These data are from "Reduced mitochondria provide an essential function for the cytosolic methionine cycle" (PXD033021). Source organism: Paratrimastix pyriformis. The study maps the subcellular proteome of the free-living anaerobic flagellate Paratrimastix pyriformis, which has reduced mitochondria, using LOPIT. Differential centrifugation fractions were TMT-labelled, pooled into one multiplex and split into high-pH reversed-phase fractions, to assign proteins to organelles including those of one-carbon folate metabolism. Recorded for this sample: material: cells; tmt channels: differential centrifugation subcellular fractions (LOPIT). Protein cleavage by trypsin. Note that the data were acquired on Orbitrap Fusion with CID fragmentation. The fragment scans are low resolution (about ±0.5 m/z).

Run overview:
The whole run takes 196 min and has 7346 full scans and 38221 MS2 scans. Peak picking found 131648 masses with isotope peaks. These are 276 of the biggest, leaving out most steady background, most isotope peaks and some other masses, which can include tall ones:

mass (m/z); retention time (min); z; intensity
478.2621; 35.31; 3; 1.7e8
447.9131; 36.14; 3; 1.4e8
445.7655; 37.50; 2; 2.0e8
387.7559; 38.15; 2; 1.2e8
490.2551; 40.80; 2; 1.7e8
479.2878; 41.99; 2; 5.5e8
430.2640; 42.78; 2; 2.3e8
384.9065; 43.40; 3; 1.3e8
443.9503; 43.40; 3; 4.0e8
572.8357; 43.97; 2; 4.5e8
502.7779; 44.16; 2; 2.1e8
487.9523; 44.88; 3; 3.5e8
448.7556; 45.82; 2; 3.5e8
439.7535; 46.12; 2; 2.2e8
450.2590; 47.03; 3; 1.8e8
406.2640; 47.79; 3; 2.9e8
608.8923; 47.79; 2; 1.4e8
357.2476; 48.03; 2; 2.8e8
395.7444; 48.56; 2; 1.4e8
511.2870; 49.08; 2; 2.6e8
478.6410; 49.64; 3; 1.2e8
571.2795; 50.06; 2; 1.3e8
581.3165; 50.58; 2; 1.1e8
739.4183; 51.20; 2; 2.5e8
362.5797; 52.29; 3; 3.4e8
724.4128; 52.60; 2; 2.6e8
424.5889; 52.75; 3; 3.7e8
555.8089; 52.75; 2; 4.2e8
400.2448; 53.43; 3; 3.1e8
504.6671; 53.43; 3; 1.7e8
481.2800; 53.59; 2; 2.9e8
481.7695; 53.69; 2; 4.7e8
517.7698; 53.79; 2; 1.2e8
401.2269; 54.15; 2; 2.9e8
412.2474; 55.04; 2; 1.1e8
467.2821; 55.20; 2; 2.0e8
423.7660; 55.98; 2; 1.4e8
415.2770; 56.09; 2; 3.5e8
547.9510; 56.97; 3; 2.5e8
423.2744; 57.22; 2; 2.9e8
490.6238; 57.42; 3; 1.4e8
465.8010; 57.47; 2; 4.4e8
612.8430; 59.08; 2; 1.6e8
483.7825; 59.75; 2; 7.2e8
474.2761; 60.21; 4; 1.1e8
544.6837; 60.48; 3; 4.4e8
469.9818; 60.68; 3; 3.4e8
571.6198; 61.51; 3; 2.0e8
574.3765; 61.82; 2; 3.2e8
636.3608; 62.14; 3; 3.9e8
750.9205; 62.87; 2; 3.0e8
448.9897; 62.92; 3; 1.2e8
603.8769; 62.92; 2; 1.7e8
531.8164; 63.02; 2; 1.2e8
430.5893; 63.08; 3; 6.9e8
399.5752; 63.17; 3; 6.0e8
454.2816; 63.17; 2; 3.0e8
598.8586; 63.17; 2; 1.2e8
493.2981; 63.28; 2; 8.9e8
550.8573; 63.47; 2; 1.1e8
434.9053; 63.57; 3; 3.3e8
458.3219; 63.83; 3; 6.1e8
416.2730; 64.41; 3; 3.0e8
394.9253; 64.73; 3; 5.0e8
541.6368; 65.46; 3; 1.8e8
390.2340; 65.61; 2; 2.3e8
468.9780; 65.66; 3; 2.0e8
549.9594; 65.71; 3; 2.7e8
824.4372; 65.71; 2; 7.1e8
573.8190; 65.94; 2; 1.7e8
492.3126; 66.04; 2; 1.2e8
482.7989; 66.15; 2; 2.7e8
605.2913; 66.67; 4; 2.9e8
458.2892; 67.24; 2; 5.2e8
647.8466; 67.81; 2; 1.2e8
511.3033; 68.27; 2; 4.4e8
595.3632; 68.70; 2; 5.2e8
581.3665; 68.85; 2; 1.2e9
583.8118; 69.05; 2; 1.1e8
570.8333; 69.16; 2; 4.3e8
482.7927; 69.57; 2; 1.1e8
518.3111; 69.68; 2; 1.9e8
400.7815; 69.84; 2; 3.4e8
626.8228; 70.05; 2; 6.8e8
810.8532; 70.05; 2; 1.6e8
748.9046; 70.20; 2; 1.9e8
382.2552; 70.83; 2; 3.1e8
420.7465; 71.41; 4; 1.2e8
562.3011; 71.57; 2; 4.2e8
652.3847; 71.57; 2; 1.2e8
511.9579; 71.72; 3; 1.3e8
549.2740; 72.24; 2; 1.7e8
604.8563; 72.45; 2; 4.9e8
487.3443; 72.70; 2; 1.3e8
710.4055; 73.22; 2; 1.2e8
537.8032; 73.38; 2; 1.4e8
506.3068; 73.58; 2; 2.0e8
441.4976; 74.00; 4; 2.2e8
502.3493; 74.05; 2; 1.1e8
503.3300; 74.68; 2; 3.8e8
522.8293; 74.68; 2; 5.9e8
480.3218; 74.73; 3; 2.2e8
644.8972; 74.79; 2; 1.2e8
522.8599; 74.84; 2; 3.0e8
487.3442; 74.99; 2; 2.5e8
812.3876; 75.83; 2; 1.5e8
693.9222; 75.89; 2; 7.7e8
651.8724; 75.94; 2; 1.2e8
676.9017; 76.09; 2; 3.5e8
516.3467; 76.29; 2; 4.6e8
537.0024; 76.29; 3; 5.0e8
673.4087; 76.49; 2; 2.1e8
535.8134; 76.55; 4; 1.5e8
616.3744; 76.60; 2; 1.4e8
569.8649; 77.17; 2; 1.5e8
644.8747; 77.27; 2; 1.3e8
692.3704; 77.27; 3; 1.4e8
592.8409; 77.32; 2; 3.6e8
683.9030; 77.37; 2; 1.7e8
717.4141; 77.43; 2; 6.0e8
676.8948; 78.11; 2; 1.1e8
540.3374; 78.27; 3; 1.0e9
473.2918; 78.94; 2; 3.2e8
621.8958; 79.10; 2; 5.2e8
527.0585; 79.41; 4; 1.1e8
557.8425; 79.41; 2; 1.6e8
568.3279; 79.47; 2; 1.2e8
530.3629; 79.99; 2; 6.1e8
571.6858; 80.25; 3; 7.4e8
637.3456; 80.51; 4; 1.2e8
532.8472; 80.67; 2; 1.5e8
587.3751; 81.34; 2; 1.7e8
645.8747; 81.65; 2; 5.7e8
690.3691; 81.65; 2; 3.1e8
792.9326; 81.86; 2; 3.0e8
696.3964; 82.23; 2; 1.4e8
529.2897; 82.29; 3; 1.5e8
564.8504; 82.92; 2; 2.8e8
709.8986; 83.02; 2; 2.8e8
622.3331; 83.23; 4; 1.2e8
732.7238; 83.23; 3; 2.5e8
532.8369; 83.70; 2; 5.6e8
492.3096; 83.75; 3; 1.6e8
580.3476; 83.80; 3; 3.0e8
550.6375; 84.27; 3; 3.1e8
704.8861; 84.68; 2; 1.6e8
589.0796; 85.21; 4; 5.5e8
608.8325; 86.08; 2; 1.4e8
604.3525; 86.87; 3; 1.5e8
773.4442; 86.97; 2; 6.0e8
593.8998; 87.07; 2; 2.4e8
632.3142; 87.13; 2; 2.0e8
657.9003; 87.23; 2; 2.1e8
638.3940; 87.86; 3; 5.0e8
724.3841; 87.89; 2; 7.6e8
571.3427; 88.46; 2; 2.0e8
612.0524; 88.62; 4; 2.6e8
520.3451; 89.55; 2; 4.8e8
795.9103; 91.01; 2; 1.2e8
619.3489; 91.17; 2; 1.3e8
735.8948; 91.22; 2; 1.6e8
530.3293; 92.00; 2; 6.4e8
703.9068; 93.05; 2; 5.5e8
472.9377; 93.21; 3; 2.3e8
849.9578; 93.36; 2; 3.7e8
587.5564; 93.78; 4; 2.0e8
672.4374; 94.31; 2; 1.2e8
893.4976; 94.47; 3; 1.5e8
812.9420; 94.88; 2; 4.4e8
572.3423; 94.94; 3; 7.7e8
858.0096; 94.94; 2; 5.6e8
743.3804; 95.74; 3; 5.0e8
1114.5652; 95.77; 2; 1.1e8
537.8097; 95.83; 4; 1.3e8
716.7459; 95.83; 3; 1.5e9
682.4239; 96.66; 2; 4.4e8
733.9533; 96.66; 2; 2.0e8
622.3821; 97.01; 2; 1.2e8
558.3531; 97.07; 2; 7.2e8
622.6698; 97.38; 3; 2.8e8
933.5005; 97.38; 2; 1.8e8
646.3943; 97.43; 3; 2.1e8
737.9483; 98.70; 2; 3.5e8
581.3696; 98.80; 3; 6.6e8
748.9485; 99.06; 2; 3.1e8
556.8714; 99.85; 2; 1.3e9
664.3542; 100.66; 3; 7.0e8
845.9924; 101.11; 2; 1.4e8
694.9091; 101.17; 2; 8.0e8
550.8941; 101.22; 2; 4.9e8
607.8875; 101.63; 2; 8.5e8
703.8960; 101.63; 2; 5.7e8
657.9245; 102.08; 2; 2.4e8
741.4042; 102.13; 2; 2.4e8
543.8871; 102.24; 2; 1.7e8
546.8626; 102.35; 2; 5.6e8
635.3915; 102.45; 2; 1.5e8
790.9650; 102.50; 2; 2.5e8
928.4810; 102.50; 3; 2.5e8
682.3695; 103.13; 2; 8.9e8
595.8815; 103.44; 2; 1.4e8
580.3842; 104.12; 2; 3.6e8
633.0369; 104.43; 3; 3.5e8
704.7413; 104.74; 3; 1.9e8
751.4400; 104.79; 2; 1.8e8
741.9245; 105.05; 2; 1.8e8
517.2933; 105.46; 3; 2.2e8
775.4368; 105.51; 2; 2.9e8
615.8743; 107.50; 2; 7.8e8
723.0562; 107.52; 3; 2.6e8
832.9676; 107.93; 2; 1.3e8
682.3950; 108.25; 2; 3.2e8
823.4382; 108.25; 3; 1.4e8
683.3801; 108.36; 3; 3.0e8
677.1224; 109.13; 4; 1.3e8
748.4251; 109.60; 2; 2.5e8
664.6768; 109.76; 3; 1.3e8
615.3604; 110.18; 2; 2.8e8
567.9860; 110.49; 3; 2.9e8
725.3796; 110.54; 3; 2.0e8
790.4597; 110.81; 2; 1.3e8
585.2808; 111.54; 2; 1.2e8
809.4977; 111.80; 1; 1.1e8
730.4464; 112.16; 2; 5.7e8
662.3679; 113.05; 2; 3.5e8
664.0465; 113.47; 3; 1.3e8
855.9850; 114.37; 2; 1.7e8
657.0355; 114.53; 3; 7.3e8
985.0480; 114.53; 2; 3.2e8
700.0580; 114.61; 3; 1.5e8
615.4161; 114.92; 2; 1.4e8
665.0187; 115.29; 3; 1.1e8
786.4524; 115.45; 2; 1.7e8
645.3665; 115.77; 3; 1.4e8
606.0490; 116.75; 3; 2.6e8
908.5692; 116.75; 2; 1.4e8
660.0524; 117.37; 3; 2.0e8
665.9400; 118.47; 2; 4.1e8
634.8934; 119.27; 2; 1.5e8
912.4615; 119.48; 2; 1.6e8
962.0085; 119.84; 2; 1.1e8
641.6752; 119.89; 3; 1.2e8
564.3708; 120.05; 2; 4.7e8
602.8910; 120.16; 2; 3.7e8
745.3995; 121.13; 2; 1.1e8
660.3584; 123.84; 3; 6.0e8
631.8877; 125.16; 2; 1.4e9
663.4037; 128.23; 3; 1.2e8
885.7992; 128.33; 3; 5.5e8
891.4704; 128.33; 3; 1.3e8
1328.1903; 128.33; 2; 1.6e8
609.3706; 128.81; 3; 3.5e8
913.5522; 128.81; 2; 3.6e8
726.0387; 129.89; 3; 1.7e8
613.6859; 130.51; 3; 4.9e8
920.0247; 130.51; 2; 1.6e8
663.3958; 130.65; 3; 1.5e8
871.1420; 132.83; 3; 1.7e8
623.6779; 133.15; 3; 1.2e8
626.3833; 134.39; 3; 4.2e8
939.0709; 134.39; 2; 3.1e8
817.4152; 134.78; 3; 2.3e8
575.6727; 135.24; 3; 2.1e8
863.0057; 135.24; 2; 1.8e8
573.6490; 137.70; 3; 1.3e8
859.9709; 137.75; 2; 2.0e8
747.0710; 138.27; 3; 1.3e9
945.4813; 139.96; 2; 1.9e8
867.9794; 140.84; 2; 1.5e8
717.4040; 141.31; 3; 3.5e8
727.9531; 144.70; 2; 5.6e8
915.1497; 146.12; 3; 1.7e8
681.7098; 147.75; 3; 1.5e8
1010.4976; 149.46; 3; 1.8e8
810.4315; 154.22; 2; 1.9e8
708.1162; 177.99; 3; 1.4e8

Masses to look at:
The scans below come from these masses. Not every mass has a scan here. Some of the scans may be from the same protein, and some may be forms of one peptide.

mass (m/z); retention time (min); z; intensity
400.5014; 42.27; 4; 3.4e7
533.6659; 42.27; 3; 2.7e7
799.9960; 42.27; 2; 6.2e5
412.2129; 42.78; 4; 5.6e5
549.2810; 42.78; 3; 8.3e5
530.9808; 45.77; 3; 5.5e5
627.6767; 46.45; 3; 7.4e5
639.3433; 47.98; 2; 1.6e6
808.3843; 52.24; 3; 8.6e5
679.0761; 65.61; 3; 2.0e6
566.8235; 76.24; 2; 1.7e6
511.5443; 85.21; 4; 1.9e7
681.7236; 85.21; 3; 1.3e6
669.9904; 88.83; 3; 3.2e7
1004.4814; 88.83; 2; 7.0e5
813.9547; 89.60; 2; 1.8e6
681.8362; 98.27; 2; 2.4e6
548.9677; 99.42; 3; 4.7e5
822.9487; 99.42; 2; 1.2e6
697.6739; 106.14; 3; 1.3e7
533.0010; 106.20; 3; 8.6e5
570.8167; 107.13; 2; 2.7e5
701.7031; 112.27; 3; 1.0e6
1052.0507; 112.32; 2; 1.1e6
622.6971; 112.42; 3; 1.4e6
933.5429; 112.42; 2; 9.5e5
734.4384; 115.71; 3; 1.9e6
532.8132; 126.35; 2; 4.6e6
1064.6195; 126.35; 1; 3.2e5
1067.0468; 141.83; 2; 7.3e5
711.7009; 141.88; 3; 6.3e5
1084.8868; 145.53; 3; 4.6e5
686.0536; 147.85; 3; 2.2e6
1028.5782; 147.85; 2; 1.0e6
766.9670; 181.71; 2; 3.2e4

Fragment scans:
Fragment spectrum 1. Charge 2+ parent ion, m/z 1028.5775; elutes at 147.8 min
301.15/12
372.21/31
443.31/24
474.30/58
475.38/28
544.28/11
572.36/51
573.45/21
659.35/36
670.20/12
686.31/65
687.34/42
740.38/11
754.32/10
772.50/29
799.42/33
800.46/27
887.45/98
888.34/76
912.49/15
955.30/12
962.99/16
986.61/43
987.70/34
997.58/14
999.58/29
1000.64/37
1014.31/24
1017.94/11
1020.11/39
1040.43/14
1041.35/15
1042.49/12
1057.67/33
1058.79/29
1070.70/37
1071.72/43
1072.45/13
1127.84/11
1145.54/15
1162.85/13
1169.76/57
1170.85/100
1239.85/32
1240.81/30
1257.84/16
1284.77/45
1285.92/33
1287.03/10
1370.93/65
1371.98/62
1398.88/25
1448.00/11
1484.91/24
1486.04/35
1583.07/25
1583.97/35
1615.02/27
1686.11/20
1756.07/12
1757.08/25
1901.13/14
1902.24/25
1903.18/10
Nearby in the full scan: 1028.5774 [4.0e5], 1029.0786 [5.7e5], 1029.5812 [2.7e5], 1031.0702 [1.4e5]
Proposed peptide: [+229.1629]-AAAESIDVASLLPDSVLR
How sure: confident
Source protein: U4/U6.U5 tri-snRNP-associated protein 1 (PAPYR_5853, A0ABQ8UGU2)
Peak annotations: b1 301.15; b2 372.21; b3 443.31; y4 474.30; a4 544.28; b4 572.36; b4+i 573.45; b5 659.35; y6 686.31; b6-H2O 754.32; b6 772.50; y7 799.42; b7 887.45; y8 912.49; b8 986.61; b8+i 987.70; y9 999.58; b9 1057.67; y10 1070.70; y11 1169.76; b11 1257.84; y12 1284.77; y12+i 1285.92; b12 1370.93; b12+i 1371.98; y14 1484.91; y17 1756.07

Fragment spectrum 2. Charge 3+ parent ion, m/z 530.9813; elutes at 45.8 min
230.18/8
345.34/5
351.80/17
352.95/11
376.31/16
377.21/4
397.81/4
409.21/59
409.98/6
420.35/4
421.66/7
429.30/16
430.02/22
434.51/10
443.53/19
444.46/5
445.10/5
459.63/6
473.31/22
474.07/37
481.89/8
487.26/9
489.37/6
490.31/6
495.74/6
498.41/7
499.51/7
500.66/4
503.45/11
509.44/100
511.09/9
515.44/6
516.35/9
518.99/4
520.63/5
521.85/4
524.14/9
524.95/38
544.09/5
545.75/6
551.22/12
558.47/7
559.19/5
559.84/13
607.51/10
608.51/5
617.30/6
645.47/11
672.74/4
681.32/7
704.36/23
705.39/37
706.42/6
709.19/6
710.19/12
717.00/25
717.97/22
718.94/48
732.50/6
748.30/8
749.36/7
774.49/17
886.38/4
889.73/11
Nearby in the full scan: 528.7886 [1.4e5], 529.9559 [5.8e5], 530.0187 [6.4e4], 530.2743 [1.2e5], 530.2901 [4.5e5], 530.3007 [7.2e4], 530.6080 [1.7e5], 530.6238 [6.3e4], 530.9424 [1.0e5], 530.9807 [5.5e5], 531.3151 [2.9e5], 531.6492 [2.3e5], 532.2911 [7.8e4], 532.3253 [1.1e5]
Proposed peptide: [+229.1629]-K[+229.1629]DDETAPK[+229.1629]
How sure: confident
Source protein: 40S ribosomal protein S8 (PAPYR_8712, A0ABQ8UH82)
Peak annotations: b2²⁺ 351.80; y1 376.31; y1+i 377.21; b3²⁺ 409.21; y2 473.31; b4²⁺ 474.07; b6²⁺ 559.84; y4 645.47; y5 774.49

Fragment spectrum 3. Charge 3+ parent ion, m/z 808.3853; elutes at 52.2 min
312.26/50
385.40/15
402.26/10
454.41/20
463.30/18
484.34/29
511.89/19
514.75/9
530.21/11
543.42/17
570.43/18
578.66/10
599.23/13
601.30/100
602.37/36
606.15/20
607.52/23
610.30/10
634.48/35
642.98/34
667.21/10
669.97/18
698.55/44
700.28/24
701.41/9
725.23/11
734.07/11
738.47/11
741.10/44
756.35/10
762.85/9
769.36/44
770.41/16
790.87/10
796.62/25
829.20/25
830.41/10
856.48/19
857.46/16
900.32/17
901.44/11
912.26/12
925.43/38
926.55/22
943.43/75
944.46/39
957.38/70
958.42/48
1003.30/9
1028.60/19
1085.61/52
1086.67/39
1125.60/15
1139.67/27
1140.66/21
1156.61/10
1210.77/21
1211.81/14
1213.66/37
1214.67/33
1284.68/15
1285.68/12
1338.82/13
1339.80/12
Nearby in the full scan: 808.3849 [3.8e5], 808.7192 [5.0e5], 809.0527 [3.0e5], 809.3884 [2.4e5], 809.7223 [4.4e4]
Proposed peptide: [+229.1629]-GDQAPASSPVAGAGAGAETDGDHR
How sure: confident
Source protein: U4/U6.U5 tri-snRNP-associated protein 1 (PAPYR_5853, A0ABQ8UGU2)
Peak annotations: y2 312.26; b2 402.26; y4 484.34; y10²⁺ 514.75; b3 530.21; y11²⁺ 543.42; y5 599.23; b4 601.30; b4+i 602.37; y13²⁺ 607.52; b12²⁺ 634.48; y14²⁺ 642.98; b13²⁺ 669.97; b14²⁺ or b5 698.55; y6 700.28; y6+i 701.41; b15²⁺ 734.07; y16²⁺ 741.10; b16²⁺ 762.85; b6 769.36; b6+i 770.41; y7 829.20; b7 856.48; y8 900.32; y8+i 901.44; y20²⁺ 912.26; b8 943.43; b8+i 944.46; y9 957.38; y9+i 958.42; y10 1028.60; y11 1085.61; y11+i 1086.67; b10 1139.67; b10+i 1140.66; y12 1156.61; b11 1210.77; b11+i 1211.81; y13 1213.66; y13+i 1214.67; y14 1284.68; y14+i 1285.68; b13 1338.82; b13+i 1339.80

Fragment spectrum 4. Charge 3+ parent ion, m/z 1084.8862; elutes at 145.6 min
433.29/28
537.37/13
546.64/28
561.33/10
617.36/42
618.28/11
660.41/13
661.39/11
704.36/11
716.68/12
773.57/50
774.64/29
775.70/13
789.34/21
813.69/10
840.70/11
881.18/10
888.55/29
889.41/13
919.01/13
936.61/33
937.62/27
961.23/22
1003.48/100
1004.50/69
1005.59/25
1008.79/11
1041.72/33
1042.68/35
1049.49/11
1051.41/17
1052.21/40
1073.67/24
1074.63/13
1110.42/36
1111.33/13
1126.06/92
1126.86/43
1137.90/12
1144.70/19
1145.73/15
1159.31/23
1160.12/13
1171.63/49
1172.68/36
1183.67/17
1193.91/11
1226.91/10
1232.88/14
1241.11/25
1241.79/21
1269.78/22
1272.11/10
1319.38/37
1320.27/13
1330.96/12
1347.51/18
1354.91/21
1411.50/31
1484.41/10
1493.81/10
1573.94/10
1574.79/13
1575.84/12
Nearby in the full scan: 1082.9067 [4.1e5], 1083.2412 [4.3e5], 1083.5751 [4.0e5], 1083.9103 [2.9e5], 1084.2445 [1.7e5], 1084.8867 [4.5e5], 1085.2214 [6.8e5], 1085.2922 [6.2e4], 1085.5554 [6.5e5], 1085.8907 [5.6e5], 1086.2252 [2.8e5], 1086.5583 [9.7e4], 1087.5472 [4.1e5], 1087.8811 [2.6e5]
Proposed peptide: no confident match

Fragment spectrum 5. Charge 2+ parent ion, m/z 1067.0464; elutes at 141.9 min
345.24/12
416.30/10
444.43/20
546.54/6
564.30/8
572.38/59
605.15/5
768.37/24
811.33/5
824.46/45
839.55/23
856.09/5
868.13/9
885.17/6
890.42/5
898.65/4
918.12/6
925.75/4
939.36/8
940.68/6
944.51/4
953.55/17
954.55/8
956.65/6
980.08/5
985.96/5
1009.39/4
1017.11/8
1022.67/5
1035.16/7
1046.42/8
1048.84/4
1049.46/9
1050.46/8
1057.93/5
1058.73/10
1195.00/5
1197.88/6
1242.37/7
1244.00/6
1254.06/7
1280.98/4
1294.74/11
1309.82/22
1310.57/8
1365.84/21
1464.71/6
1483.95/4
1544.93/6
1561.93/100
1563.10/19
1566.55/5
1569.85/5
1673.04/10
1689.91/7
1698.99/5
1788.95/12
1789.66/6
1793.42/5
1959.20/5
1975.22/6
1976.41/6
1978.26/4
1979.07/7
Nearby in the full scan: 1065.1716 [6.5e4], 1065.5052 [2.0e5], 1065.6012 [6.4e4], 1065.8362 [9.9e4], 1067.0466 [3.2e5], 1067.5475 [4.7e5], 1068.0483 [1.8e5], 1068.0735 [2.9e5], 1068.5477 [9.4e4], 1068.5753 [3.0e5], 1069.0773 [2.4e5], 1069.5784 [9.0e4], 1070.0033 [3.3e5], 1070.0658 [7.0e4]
Proposed peptide: [+229.1629]-DVQPVANIQDMEEFLR
How sure: confident
Source protein: Phospholipase B-like (PAPYR_3285, A0ABQ8UTF2)
Peak annotations: b1 345.24; a2 416.30; b2 444.43; y4 564.30; b3 572.38; b5 768.37; y6 824.46; b6 839.55; a7 925.75; y7 939.36; b7 953.55; b7+i 954.55; b8-H2O 1048.84; y8-H2O or b8-NH3 1049.46; y10 1294.74; b10 1309.82; y11 1365.84; y12 1464.71; y13-NH3 1544.93; y13 1561.93; y13+i 1563.10; b12 1569.85; y14-NH3 1673.04; y14 1689.91; b13 1698.99; y15 1788.95; b15 1959.20

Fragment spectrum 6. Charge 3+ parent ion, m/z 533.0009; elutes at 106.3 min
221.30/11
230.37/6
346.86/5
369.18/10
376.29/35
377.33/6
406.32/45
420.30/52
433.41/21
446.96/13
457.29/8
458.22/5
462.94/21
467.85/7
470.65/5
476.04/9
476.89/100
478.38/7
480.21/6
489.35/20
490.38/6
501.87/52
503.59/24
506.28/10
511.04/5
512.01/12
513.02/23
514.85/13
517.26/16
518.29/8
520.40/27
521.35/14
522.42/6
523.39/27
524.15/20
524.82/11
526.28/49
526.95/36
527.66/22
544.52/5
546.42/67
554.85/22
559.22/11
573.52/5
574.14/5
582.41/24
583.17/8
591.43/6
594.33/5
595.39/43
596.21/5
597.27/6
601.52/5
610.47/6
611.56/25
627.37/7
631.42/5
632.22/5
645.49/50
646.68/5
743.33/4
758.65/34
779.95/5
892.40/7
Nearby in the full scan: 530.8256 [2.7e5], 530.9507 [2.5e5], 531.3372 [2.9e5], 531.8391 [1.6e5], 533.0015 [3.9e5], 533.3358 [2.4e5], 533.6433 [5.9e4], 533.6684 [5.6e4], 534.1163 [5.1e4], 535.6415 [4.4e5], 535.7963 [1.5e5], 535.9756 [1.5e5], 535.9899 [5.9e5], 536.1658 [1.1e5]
Proposed peptide: [+229.1629]-IDHPFIVGLK[+229.1629]
How sure: confident
Source protein: Uncharacterized protein (PAPYR_8470, A0ABQ8UG98)
Peak annotations: b4²⁺ 346.86; y1 376.29; y1+i 377.33; b5²⁺ 420.30; b6-H2O²⁺ 467.85; b6²⁺ 476.89; y2 489.35; y2+i 490.38; y7²⁺ 501.87; b7²⁺ 526.28; y3 546.42; b8²⁺ 554.85; b3 595.39; b3+i 596.21; b9²⁺ 611.56; y4 645.49; y4+i 646.68; y5 758.65

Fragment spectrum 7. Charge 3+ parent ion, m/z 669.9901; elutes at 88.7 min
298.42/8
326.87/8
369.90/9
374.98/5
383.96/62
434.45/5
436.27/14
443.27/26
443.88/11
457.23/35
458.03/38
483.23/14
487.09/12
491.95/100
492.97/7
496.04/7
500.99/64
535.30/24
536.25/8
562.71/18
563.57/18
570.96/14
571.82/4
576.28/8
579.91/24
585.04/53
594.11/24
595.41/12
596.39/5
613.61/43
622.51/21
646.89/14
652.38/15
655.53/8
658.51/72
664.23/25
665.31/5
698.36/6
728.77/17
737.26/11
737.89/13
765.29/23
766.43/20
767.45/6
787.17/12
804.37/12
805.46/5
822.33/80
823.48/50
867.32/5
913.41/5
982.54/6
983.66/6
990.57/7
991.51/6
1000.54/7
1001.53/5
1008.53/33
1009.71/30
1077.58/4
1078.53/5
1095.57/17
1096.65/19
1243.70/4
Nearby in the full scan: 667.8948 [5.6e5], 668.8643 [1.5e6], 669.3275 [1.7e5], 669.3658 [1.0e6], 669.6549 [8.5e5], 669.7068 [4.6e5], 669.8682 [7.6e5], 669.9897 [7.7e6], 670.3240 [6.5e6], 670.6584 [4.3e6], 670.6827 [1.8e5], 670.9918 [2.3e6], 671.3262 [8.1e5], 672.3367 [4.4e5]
Proposed peptide: [+229.1629]-LDHGNFSWGTEVC[+57.0215]TR
How sure: confident
Source protein: 40S ribosomal protein S8 (PAPYR_8712, A0ABQ8UH82)
Peak annotations: b3²⁺ 298.42; b4²⁺ 326.87; b5²⁺ 383.96; y3 436.27; b6²⁺ 457.23; b2 458.03; b7-H2O²⁺ 491.95; b7²⁺ 500.99; y4 535.30; y4+i 536.25; b8-H2O²⁺ 585.04; b8²⁺ 594.11; b3 595.41; b3+i 596.39; b9²⁺ 622.51; b4 652.38; y12-H2O²⁺ 698.36; b11²⁺ 737.26; y6 765.29; b12²⁺ 787.17; y7-H2O 804.37; y7-H2O+i 805.46; y7 822.33; y7+i 823.48; b6 913.41; b7-H2O 982.54; b7 1000.54; b7+i 1001.53; y8 1008.53; y9-NH3 1078.53; y9 1095.57; b9 1243.70

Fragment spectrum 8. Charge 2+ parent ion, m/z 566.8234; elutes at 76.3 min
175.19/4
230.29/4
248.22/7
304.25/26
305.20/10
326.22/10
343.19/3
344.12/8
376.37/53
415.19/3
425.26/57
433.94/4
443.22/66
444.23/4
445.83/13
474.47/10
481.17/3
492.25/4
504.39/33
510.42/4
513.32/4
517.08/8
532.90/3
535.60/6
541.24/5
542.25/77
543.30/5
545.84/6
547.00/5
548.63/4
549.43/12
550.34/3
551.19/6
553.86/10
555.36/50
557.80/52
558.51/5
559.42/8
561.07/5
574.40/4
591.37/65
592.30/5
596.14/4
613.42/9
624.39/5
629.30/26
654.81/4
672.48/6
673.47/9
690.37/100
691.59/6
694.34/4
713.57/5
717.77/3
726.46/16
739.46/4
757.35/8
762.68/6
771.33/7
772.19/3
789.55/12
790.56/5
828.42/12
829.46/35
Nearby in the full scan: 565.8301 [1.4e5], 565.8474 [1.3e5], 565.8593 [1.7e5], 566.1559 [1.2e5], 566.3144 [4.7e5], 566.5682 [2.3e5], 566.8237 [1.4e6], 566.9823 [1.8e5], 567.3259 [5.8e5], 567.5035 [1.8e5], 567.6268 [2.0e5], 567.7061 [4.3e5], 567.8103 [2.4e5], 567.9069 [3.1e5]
Proposed peptide: [+42.0106]-AETVVSQK[+229.1629]
How sure: confident
Source protein: Phospholipase B-like (PAPYR_3285, A0ABQ8UTF2)
Peak annotations: b3-H2O 326.22; b3 344.12; y1 376.37; a4 415.19; b4-H2O 425.26; b4 443.22; b4+i 444.23; y6²⁺ 445.83; y2 504.39; b5 542.25; b5+i 543.30; p-H2O²⁺ 557.80; y3-NH3 574.40; y3 591.37; y3+i 592.30; b6 629.30; y4-H2O 672.48; y4-NH3 673.47; y4 690.37; b7-H2O 739.46; b7 757.35; y5 789.55; y5+i 790.56

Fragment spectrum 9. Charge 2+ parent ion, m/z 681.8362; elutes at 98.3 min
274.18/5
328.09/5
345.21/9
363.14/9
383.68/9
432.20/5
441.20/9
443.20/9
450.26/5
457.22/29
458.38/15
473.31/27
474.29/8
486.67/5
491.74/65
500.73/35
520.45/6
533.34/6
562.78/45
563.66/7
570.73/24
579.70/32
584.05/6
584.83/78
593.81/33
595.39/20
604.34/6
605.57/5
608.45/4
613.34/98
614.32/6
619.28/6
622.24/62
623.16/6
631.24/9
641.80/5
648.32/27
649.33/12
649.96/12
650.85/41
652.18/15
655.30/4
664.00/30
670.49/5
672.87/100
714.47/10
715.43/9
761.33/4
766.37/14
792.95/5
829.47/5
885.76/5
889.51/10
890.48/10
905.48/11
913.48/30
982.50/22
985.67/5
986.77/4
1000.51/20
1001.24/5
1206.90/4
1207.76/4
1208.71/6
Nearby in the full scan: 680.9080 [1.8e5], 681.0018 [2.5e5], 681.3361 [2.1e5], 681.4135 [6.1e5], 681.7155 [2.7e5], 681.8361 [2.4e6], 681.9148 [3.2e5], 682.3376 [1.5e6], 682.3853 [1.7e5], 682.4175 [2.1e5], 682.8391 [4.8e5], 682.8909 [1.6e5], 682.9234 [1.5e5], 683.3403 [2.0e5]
Relative to scan 7, this peptide measures about 645.29 Da lighter. The peaks in common include that scan's b3, b5²⁺, b6, b6²⁺, b7, b7²⁺, b8²⁺ and b9²⁺. Moved by the same mass: scan 7's y8 to 363.14 (y3 here), y9 to 450.26 (y4 here).
Proposed peptide: [+229.1629]-LDHGNFSWGT
How sure: confident
Source protein: 40S ribosomal protein S8 (PAPYR_8712, A0ABQ8UH82)
Peak annotations: y3-H2O 345.21; y3 363.14; b5²⁺ 383.68; y4-H2O 432.20; y4 450.26; b6²⁺ 457.22; b7²⁺ 500.73; b8²⁺ 593.81; b3 595.39; b9²⁺ 622.24; p-H2O²⁺ 672.87; b5 766.37; y8 905.48; b6 913.48; b7-H2O 982.50; b7 1000.51

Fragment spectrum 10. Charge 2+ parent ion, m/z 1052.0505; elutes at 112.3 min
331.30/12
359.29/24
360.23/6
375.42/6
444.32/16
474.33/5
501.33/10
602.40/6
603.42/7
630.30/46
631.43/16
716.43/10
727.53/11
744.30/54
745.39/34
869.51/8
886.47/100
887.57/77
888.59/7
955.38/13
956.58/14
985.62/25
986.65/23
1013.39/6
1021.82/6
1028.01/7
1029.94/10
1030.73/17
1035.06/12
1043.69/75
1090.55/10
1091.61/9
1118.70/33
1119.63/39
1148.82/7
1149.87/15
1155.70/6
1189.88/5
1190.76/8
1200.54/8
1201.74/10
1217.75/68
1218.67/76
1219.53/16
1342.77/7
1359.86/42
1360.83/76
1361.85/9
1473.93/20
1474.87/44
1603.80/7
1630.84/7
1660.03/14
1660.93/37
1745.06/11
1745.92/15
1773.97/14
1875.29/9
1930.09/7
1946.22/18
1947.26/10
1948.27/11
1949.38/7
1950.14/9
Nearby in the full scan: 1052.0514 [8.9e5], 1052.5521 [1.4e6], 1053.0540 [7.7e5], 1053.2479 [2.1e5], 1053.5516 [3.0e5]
Proposed peptide: [+229.1629]-TIGENPNYVPSVEDALR
How sure: confident
Source protein: Transcriptional regulator ATRX (PAPYR_3869, A0ABQ8UMW2)
Peak annotations: b1 331.30; y3 359.29; y3+i 360.23; b2 444.32; y4 474.33; b3 501.33; a4 602.40; y5 603.42; b4 630.30; b4+i 631.43; a5 716.43; b5-NH3 727.53; b5 744.30; y8-NH3 869.51; y8 886.47; b7 955.38; y9 985.62; a8 1090.55; b8 1118.70; y10 1148.82; a9 1189.88; b9-NH3 1200.54; b9 1217.75; y12-NH3 1342.77; y12 1359.86; y13 1473.93; y15 1660.03; b14 1745.06

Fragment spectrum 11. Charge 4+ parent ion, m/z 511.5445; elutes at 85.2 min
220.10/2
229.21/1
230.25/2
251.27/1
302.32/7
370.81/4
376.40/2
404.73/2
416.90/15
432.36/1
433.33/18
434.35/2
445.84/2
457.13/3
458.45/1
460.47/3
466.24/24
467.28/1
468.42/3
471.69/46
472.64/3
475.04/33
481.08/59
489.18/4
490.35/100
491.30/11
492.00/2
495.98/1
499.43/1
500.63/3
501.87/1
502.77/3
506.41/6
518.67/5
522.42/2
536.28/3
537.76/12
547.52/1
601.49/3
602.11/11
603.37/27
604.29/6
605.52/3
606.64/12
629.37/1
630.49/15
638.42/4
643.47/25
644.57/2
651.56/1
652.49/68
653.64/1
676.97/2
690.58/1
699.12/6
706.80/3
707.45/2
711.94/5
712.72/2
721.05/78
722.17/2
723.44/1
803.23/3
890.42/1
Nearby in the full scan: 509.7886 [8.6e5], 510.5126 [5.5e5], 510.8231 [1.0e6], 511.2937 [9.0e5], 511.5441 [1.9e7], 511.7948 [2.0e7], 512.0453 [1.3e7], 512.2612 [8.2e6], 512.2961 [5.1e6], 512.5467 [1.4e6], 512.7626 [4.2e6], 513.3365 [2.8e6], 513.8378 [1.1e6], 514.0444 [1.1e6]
Proposed peptide: [+229.1629]-FELGRPAAMTHLGGK[+229.1629]
How sure: confident
Source protein: 40S ribosomal protein S8 (PAPYR_8712, A0ABQ8UH82)
Peak annotations: y4²⁺ 302.32; y5²⁺ 370.81; b5²⁺ 416.90; y2 433.33; y2+i 434.35; b11³⁺ 481.08; y3 490.35; y3+i 491.30; b2 506.41; b8²⁺ 536.28; b13³⁺ 537.76; b9²⁺ 602.11; y4 603.37; y4+i 604.29; y10²⁺ 606.64; b10-H2O²⁺ 643.47; b10²⁺ 652.49; b11-H2O²⁺ 711.94; b11²⁺ 721.05

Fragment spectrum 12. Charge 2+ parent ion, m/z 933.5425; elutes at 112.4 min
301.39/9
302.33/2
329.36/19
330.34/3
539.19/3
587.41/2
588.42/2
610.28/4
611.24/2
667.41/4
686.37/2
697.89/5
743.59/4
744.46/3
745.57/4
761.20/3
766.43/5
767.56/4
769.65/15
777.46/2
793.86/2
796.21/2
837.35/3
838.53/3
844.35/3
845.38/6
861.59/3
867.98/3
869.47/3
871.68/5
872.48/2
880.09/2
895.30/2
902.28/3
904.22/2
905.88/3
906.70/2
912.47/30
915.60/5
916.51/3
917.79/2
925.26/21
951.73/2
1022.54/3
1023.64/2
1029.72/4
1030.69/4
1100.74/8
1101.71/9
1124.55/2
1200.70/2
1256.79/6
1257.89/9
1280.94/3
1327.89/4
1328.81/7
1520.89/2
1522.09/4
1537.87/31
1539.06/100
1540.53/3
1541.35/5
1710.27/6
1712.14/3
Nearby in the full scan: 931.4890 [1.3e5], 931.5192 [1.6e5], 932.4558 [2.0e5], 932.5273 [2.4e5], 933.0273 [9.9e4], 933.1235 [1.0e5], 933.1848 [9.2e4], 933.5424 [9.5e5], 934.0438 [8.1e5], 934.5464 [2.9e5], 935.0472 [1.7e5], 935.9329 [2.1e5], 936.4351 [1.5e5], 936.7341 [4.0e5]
Proposed peptide: [+229.1629]-VPIAGVANATGVLNANR
How sure: confident
Source protein: Uncharacterized protein (PAPYR_1154, A0ABQ8US92)
Peak annotations: a1 301.39; b1 329.36; y5 587.41; b5 667.41; y6 686.37; y7 743.59; b6 766.43; y16²⁺ 769.65; y9 915.60; y9+i 916.51; b8 951.73; b9 1022.54; b9+i 1023.64; y10 1029.72; y11 1100.74; y13 1256.79; y14 1327.89; y16-NH3 1520.89; y16 1537.87

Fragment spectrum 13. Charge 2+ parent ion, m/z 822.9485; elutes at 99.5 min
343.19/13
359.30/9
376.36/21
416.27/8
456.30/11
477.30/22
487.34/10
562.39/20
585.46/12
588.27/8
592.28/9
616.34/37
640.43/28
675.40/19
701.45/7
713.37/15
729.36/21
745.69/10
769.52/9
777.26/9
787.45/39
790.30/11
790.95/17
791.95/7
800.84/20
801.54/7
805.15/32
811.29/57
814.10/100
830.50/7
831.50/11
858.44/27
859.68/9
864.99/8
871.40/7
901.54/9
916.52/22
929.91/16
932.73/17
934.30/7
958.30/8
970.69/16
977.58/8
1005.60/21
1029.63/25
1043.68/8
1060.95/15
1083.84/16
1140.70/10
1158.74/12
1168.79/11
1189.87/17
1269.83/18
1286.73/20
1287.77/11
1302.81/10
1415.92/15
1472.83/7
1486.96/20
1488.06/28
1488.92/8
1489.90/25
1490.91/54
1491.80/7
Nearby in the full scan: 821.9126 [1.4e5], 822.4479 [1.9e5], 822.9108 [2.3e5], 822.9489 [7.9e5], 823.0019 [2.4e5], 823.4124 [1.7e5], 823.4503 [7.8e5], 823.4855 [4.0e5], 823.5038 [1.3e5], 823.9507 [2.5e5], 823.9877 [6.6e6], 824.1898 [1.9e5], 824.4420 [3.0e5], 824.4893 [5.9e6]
Proposed peptide: [+229.1629]-EGAELEFYTK[+229.1629]
How sure: confident
Source protein: 40S ribosomal protein S8 (PAPYR_8712, A0ABQ8UH82)
Peak annotations: b1 or y1-NH3 359.30; y1 376.36; b2 416.27; y2 477.30; b3 487.34; a4 588.27; b4 616.34; y3 640.43; a5 701.45; b5 729.36; y4-H2O 769.52; y4 787.45; p-H2O²⁺ 814.10; a6 830.50; b6 858.44; y5 916.52; a7 977.58; b7 1005.60; y6 1029.63; y7 1158.74; y9 1286.73; y9+i 1287.77

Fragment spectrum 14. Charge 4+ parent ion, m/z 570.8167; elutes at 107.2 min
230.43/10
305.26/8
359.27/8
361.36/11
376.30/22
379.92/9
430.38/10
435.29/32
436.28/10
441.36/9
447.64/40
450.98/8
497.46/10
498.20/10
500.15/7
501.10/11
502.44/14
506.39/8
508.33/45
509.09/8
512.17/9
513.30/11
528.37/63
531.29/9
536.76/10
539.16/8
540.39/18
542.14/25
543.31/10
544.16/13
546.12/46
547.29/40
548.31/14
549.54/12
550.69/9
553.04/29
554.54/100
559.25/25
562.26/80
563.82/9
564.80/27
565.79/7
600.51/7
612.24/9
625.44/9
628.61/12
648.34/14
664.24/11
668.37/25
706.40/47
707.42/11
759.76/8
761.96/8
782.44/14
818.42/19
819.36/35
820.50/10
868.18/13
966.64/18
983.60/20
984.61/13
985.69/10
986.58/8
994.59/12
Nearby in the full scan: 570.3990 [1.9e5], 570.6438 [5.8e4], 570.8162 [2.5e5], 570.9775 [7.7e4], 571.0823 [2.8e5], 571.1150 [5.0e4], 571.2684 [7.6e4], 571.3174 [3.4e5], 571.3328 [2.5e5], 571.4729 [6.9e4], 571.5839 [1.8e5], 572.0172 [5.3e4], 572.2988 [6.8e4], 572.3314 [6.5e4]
Proposed peptide: no peptide assigned

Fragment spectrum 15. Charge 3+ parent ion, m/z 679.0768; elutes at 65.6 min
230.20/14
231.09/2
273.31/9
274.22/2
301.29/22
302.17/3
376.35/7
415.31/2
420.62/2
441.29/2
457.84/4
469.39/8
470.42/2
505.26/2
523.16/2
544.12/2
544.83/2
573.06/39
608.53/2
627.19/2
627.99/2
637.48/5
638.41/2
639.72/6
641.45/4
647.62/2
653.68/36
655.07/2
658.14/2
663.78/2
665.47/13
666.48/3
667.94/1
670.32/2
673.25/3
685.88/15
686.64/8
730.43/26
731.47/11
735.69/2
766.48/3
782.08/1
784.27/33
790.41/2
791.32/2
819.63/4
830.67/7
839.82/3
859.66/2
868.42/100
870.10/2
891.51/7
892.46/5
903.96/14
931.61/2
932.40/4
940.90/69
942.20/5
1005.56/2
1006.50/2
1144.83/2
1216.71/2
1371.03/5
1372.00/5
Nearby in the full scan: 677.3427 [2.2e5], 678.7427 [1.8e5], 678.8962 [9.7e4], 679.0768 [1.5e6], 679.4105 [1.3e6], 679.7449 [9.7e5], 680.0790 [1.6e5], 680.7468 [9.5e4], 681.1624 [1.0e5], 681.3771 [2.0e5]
Proposed peptide: [+229.1629]-APAPVPEGK[+229.1629]PQEK[+229.1629]
How sure: confident
Source protein: U4/U6.U5 tri-snRNP-associated protein 1 (PAPYR_5853, A0ABQ8UGU2)
Peak annotations: a1 273.31; b1 301.29; y1 376.35; a3 441.29; b3 469.39; b3+i 470.42; y6²⁺ 573.06; b9²⁺ 653.68; b5 665.47; b5+i 666.48; p-H2O³⁺ 673.25; y8²⁺ 685.88; y4 730.43; y4+i 731.47; y9²⁺ 735.69; y10²⁺ 784.27; y11²⁺ 819.63; b12²⁺ 830.67; y12²⁺ 868.42; b7 891.51; b7+i 892.46; y6 1144.83

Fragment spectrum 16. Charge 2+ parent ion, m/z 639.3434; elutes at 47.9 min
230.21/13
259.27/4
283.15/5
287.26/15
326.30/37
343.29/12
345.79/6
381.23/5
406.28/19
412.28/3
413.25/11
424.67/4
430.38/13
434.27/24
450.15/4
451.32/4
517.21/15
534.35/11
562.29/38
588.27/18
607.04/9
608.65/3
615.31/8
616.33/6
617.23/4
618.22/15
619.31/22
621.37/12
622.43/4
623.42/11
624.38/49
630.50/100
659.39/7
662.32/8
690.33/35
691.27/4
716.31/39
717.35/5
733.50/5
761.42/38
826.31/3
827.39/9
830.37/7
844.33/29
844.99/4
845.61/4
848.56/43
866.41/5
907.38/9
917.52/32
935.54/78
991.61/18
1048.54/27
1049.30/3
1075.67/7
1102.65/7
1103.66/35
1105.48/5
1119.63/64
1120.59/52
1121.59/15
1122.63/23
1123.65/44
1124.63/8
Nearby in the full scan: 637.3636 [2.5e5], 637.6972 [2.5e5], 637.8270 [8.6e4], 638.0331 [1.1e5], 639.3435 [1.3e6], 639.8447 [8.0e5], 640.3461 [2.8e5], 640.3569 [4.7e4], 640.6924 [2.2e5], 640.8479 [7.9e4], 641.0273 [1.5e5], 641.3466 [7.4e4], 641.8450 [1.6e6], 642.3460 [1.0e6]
Proposed peptide: [+229.1629]-GFQGAASSPAR
How sure: confident
Source protein: Phospholipase B-like (PAPYR_3285, A0ABQ8UTF2)
Peak annotations: b1 287.26; y3 343.29; a2 406.28; y4-H2O 412.28; y4-NH3 413.25; y4 430.38; b2 434.27; y5 517.21; a3 534.35; b3 562.29; y6 588.27; b4 619.31; p-H2O²⁺ 630.50; y7 659.39; b5 690.33; b5+i 691.27; y8 716.31; y8+i 717.35; a6 733.50; b6 761.42; y9-H2O 826.31; y9-NH3 827.39; b7-H2O 830.37; y9 844.33; b7 848.56; b8-H2O 917.52; b8 935.54; y10 991.61; b10 1103.66

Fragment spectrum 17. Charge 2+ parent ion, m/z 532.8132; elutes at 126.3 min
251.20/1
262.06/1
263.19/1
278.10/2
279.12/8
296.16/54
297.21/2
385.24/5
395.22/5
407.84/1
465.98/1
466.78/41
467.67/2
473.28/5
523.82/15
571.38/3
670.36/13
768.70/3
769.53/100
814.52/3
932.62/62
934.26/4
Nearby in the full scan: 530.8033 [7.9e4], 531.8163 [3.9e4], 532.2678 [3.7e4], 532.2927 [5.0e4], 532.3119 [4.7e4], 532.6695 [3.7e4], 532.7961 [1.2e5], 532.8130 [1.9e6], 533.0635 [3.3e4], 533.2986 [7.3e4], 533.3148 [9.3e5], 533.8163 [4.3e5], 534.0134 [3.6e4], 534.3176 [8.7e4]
Proposed peptide: [+229.1629]-IIDVVYN
How sure: confident
Source protein: 40S ribosomal protein S8 (PAPYR_8712, A0ABQ8UH82)
Peak annotations: y2-H2O 278.10; y2-NH3 279.12; y2 296.16; y3 395.22; p-H2O²⁺ 523.82; b3 571.38; b4 670.36; b5 769.53; b6 932.62

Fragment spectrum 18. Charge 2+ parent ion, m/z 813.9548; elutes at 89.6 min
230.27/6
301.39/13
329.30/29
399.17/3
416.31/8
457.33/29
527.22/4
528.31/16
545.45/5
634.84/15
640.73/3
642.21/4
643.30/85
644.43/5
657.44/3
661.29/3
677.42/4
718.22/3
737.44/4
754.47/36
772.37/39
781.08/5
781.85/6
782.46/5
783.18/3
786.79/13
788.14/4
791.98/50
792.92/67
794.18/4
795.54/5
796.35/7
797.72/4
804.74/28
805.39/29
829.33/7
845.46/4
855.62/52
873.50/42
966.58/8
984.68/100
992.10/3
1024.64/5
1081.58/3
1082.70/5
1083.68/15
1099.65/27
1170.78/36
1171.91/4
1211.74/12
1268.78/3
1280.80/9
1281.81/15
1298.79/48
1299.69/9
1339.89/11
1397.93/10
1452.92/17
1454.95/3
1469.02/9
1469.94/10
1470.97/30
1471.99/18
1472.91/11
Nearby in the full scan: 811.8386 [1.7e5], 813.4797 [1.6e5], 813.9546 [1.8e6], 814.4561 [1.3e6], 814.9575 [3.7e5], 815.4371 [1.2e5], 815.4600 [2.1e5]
Proposed peptide: [+229.1629]-VQADETPLQGALR
How sure: confident
Source protein: Oxidized purine nucleoside triphosphate hydrolase (PAPYR_1324, A0ABQ8USN7)
Peak annotations: a1 301.39; b1 329.30; y4 416.31; b2 457.33; b3 528.31; b4 643.30; b4+i 644.43; y6 657.44; y7-NH3 737.44; y7 754.47; b5 772.37; a6 845.46; y8 855.62; b6 873.50; y9-H2O 966.58; y9 984.68; y10-H2O 1081.58; y10-NH3 1082.70; b8 1083.68; y10 1099.65; y11 1170.78; y11+i 1171.91; b9 1211.74; b10 1268.78; y12-H2O 1280.80; y12-NH3 1281.81; y12 1298.79; y12+i 1299.69; b11 1339.89; b12 1452.92

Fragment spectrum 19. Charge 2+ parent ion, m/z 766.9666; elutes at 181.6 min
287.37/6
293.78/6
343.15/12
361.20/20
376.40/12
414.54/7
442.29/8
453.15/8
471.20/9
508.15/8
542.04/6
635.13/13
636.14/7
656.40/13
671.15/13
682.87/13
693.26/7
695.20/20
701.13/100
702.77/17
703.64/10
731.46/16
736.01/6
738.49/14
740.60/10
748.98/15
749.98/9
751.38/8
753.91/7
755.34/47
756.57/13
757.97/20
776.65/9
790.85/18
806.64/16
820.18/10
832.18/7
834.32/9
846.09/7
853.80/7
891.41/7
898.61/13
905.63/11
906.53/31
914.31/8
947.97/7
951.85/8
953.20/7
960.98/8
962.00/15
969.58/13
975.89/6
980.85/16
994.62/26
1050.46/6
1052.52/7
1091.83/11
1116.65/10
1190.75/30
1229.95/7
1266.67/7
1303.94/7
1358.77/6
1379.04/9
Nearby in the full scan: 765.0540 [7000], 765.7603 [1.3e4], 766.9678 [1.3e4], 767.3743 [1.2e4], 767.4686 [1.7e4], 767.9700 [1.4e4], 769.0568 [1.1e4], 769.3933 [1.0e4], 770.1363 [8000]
Proposed peptide: [+229.1629]-LVTLLEAFIER
How sure: confident
Source protein: Serine/threonine-protein kinase prpf4B (PAPYR_5078, A0ABQ8UIG8)
Peak annotations: b1 343.15; b2 442.29; y5 635.13; b4 656.40; b5-H2O 751.38; p-H2O²⁺ 757.97; b6 898.61; b7 969.58; b8 1116.65; y10 1190.75; b9 1229.95; b10 1358.77

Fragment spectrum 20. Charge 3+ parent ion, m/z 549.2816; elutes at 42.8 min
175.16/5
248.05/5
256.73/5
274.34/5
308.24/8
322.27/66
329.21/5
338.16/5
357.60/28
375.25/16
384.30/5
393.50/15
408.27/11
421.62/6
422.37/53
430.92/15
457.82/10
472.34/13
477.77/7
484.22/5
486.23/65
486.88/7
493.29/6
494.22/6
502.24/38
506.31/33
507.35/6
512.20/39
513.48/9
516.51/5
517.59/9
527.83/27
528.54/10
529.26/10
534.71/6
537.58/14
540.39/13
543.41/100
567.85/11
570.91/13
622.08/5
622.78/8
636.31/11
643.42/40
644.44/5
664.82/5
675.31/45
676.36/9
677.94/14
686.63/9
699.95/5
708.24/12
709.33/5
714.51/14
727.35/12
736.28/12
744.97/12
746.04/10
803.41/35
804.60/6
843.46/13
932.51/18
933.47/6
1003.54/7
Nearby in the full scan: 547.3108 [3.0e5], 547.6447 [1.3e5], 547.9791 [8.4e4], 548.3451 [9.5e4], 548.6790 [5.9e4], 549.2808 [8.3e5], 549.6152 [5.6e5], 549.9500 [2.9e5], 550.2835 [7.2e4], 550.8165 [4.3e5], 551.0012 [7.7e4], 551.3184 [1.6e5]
Proposed peptide: [+229.1629]-FEHAEQYHTVR
How sure: confident
Source protein: Esterase (PAPYR_9191, A0ABQ8UEH1)
Peak annotations: y1 175.16; y4²⁺ 256.73; y2 274.34; b3²⁺ 322.27; y5²⁺ 338.16; y3 375.25; b5²⁺ 422.37; y7-H2O²⁺ 457.82; b6²⁺ 486.23; y8-H2O²⁺ 493.29; y8²⁺ 502.24; b2 506.31; b2+i 507.35; y4 512.20; p-H2O³⁺ 543.41; b7²⁺ 567.85; y9²⁺ 570.91; b8²⁺ 636.31; b3 643.42; b3+i 644.44; y5 675.31; y5+i 676.36; b9-H2O²⁺ 677.94; b4 714.51; b10-H2O²⁺ 727.35; b10²⁺ 736.28; y6 803.41; y6+i 804.60; b5 843.46; y7 932.51; y7+i 933.47; y8 1003.54

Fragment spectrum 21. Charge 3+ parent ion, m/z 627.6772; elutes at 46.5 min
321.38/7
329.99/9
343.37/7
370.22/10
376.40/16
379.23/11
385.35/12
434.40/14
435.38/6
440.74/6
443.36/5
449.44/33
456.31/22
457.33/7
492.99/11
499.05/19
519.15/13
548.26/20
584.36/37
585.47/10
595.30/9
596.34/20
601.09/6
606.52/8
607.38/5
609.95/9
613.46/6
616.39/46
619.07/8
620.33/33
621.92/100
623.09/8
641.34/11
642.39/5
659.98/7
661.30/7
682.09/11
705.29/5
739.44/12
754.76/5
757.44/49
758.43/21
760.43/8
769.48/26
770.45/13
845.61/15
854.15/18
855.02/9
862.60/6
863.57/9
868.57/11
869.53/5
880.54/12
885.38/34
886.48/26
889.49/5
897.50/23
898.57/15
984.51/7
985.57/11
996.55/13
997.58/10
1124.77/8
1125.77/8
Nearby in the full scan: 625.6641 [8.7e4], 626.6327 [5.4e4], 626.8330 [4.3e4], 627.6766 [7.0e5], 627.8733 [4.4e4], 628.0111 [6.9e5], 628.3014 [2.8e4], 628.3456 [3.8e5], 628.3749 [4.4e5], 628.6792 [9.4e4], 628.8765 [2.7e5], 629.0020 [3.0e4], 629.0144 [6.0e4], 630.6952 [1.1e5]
Proposed peptide: [+229.1629]-LIQGQQVQHTNTER
How sure: confident
Source protein: Uncharacterized protein (PAPYR_8470, A0ABQ8UG98)
Peak annotations: b1 343.37; y6²⁺ 379.23; y7²⁺ 443.36; b6²⁺ 449.44; b2 456.31; b2+i 457.33; y8²⁺ 492.99; b7²⁺ 499.05; y4 519.15; b3 584.36; b3+i 585.47; a4 613.46; y5 620.33; p-H2O³⁺ 621.92; b4 641.34; b4+i 642.39; b10²⁺ 682.09; y6 757.44; y6+i 758.43; b5 769.48; b5+i 770.45; b13²⁺ 854.15; y7 885.38; b6 897.50; b6+i 898.57; y8 984.51; b7 996.55; b8 1124.77

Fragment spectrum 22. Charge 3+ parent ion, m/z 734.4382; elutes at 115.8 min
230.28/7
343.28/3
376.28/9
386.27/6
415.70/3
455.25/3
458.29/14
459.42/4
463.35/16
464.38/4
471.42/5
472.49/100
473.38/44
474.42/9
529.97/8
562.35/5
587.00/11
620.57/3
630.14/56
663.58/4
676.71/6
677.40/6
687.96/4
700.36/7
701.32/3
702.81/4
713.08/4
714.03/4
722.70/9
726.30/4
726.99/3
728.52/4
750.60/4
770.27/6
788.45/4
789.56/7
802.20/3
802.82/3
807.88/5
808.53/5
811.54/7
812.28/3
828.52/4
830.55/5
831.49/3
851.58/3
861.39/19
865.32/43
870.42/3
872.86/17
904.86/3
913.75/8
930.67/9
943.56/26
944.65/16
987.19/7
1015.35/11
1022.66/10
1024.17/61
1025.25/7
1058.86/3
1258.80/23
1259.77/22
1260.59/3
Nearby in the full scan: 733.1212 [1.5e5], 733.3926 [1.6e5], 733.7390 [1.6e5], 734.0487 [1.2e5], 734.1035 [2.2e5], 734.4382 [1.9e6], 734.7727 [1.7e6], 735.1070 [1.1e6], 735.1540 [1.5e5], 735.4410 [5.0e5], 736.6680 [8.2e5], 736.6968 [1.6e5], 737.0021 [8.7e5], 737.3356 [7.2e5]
Proposed peptide: [+229.1629]-LDEIQDSLDIK[+229.1629]PK[+229.1629]
How sure: confident
Source protein: U4/U6.U5 tri-snRNP-associated protein 1 (PAPYR_5853, A0ABQ8UGU2)
Peak annotations: b1 343.28; y1 376.28; b2 458.29; b2+i 459.42; b6-H2O²⁺ 463.35; b6²⁺ 472.49; y5²⁺ 529.97; y7²⁺ or b9²⁺ 630.14; b4 700.36; b4+i 701.32; b5-NH3 811.54; b5 828.52; y3 830.55; y3+i 831.49; b11²⁺ 865.32; y11²⁺ 872.86; b12²⁺ 913.75; b6 or y4 943.56; y5 1058.86; y7 1258.80; y7+i 1259.77

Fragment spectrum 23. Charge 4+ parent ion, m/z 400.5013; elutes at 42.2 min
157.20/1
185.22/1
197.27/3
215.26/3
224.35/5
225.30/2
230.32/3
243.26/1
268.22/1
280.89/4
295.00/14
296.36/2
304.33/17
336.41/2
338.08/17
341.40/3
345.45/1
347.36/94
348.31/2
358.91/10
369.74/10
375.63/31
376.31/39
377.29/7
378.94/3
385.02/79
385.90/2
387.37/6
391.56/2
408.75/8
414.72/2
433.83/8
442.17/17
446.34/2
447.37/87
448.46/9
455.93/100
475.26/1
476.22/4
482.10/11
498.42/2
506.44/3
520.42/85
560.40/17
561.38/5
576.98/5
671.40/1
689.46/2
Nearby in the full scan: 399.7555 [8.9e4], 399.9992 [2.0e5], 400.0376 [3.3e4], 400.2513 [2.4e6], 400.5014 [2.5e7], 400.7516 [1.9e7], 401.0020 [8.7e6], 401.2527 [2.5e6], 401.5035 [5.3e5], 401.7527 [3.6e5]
Proposed peptide: [+229.1629]-K[+229.1629]EGHELAK[+229.1629]
How sure: confident
Source protein: 40S ribosomal protein S8 (PAPYR_8712, A0ABQ8UH82)
Peak annotations: y2²⁺ 224.35; y3²⁺ 280.89; b4³⁺ 304.33; b5³⁺ 347.36; b2²⁺ 358.91; y1 376.31; y1+i 377.29; b6³⁺ 385.02; b3²⁺ 387.37; b7³⁺ 408.75; y6²⁺ 442.17; y2 447.37; y2+i 448.46; b4²⁺ 455.93; b5²⁺ 520.42; y3 560.40; y3+i 561.38; b6²⁺ 576.98; y4 689.46

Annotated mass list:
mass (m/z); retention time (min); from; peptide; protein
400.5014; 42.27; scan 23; [+229.1629]-K[+229.1629]EGHELAK[+229.1629]; 40S ribosomal protein S8 (A0ABQ8UH82)
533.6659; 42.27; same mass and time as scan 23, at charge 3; [+229.1629]-K[+229.1629]EGHELAK[+229.1629]; 40S ribosomal protein S8 (A0ABQ8UH82)
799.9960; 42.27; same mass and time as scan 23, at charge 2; [+229.1629]-K[+229.1629]EGHELAK[+229.1629]; 40S ribosomal protein S8 (A0ABQ8UH82)
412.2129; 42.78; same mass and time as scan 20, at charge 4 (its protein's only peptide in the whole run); [+229.1629]-FEHAEQYHTVR; Esterase (A0ABQ8UEH1) (rests on one peptide)
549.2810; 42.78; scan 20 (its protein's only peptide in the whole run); [+229.1629]-FEHAEQYHTVR; Esterase (A0ABQ8UEH1) (rests on one peptide)
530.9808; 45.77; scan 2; [+229.1629]-K[+229.1629]DDETAPK[+229.1629]; 40S ribosomal protein S8 (A0ABQ8UH82)
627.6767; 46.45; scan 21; [+229.1629]-LIQGQQVQHTNTER; Uncharacterized protein (A0ABQ8UG98)
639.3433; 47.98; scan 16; [+229.1629]-GFQGAASSPAR; Phospholipase B-like (A0ABQ8UTF2)
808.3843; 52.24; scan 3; [+229.1629]-GDQAPASSPVAGAGAGAETDGDHR; U4/U6.U5 tri-snRNP-associated protein 1 (A0ABQ8UGU2)
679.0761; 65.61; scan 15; [+229.1629]-APAPVPEGK[+229.1629]PQEK[+229.1629]; U4/U6.U5 tri-snRNP-associated protein 1 (A0ABQ8UGU2)
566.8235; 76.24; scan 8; [+42.0106]-AETVVSQK[+229.1629]; Phospholipase B-like (A0ABQ8UTF2)
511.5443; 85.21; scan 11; [+229.1629]-FELGRPAAMTHLGGK[+229.1629]; 40S ribosomal protein S8 (A0ABQ8UH82)
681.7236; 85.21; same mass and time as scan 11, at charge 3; [+229.1629]-FELGRPAAMTHLGGK[+229.1629]; 40S ribosomal protein S8 (A0ABQ8UH82)
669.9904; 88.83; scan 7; [+229.1629]-LDHGNFSWGTEVC[+57.0215]TR; 40S ribosomal protein S8 (A0ABQ8UH82)
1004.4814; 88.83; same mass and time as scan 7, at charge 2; [+229.1629]-LDHGNFSWGTEVC[+57.0215]TR; 40S ribosomal protein S8 (A0ABQ8UH82)
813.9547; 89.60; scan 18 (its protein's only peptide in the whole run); [+229.1629]-VQADETPLQGALR; Oxidized purine nucleoside triphosphate hydrolase (A0ABQ8USN7) (rests on one peptide)
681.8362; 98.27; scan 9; [+229.1629]-LDHGNFSWGT; 40S ribosomal protein S8 (A0ABQ8UH82)
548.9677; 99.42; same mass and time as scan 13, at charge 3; [+229.1629]-EGAELEFYTK[+229.1629]; 40S ribosomal protein S8 (A0ABQ8UH82)
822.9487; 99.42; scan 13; [+229.1629]-EGAELEFYTK[+229.1629]; 40S ribosomal protein S8 (A0ABQ8UH82)
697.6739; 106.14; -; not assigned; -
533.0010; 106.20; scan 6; [+229.1629]-IDHPFIVGLK[+229.1629]; Uncharacterized protein (A0ABQ8UG98)
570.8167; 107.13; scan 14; not assigned; -
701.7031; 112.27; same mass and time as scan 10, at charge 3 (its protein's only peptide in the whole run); [+229.1629]-TIGENPNYVPSVEDALR; Transcriptional regulator ATRX (A0ABQ8UMW2) (rests on one peptide)
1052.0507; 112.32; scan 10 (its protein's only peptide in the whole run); [+229.1629]-TIGENPNYVPSVEDALR; Transcriptional regulator ATRX (A0ABQ8UMW2) (rests on one peptide)
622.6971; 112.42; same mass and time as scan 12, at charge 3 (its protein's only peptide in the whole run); [+229.1629]-VPIAGVANATGVLNANR; Uncharacterized protein (A0ABQ8US92) (rests on one peptide)
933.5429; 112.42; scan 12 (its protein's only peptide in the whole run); [+229.1629]-VPIAGVANATGVLNANR; Uncharacterized protein (A0ABQ8US92) (rests on one peptide)
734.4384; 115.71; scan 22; [+229.1629]-LDEIQDSLDIK[+229.1629]PK[+229.1629]; U4/U6.U5 tri-snRNP-associated protein 1 (A0ABQ8UGU2)
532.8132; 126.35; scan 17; [+229.1629]-IIDVVYN; 40S ribosomal protein S8 (A0ABQ8UH82)
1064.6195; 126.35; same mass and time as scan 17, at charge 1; [+229.1629]-IIDVVYN; 40S ribosomal protein S8 (A0ABQ8UH82)
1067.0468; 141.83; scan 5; [+229.1629]-DVQPVANIQDMEEFLR; Phospholipase B-like (A0ABQ8UTF2)
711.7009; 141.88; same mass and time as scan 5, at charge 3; [+229.1629]-DVQPVANIQDMEEFLR; Phospholipase B-like (A0ABQ8UTF2)
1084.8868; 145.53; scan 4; not assigned; -
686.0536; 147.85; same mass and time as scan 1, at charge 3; [+229.1629]-AAAESIDVASLLPDSVLR; U4/U6.U5 tri-snRNP-associated protein 1 (A0ABQ8UGU2)
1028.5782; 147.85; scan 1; [+229.1629]-AAAESIDVASLLPDSVLR; U4/U6.U5 tri-snRNP-associated protein 1 (A0ABQ8UGU2)
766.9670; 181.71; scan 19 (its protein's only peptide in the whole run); [+229.1629]-LVTLLEAFIER; Serine/threonine-protein kinase prpf4B (A0ABQ8UIG8) (rests on one peptide)

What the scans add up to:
- Scans 1, 3, 15 and 22: 4 peptides of U4/U6.U5 tri-snRNP-associated protein 1 (PAPYR_5853, A0ABQ8UGU2). These scans cover residues 171-183, 360-401 and 636-648 of its 796 residues.
- Scans 2, 7, 9, 11, 13, 17 and 23: 7 peptides of 40S ribosomal protein S8 (PAPYR_8712, A0ABQ8UH82). These scans cover residues 27-41, 60-74, 78-84, 126-133, 157-164 and 195-204 of its 214 residues.
- Scans 5, 8 and 16: 3 peptides of Phospholipase B-like (PAPYR_3285, A0ABQ8UTF2). These scans cover residues 2-9, 218-228 and 496-511 of its 610 residues.
- Scans 6 and 21: 2 peptides of Uncharacterized protein (PAPYR_8470, A0ABQ8UG98). These scans cover residues 86-99 and 105-114 of its 518 residues.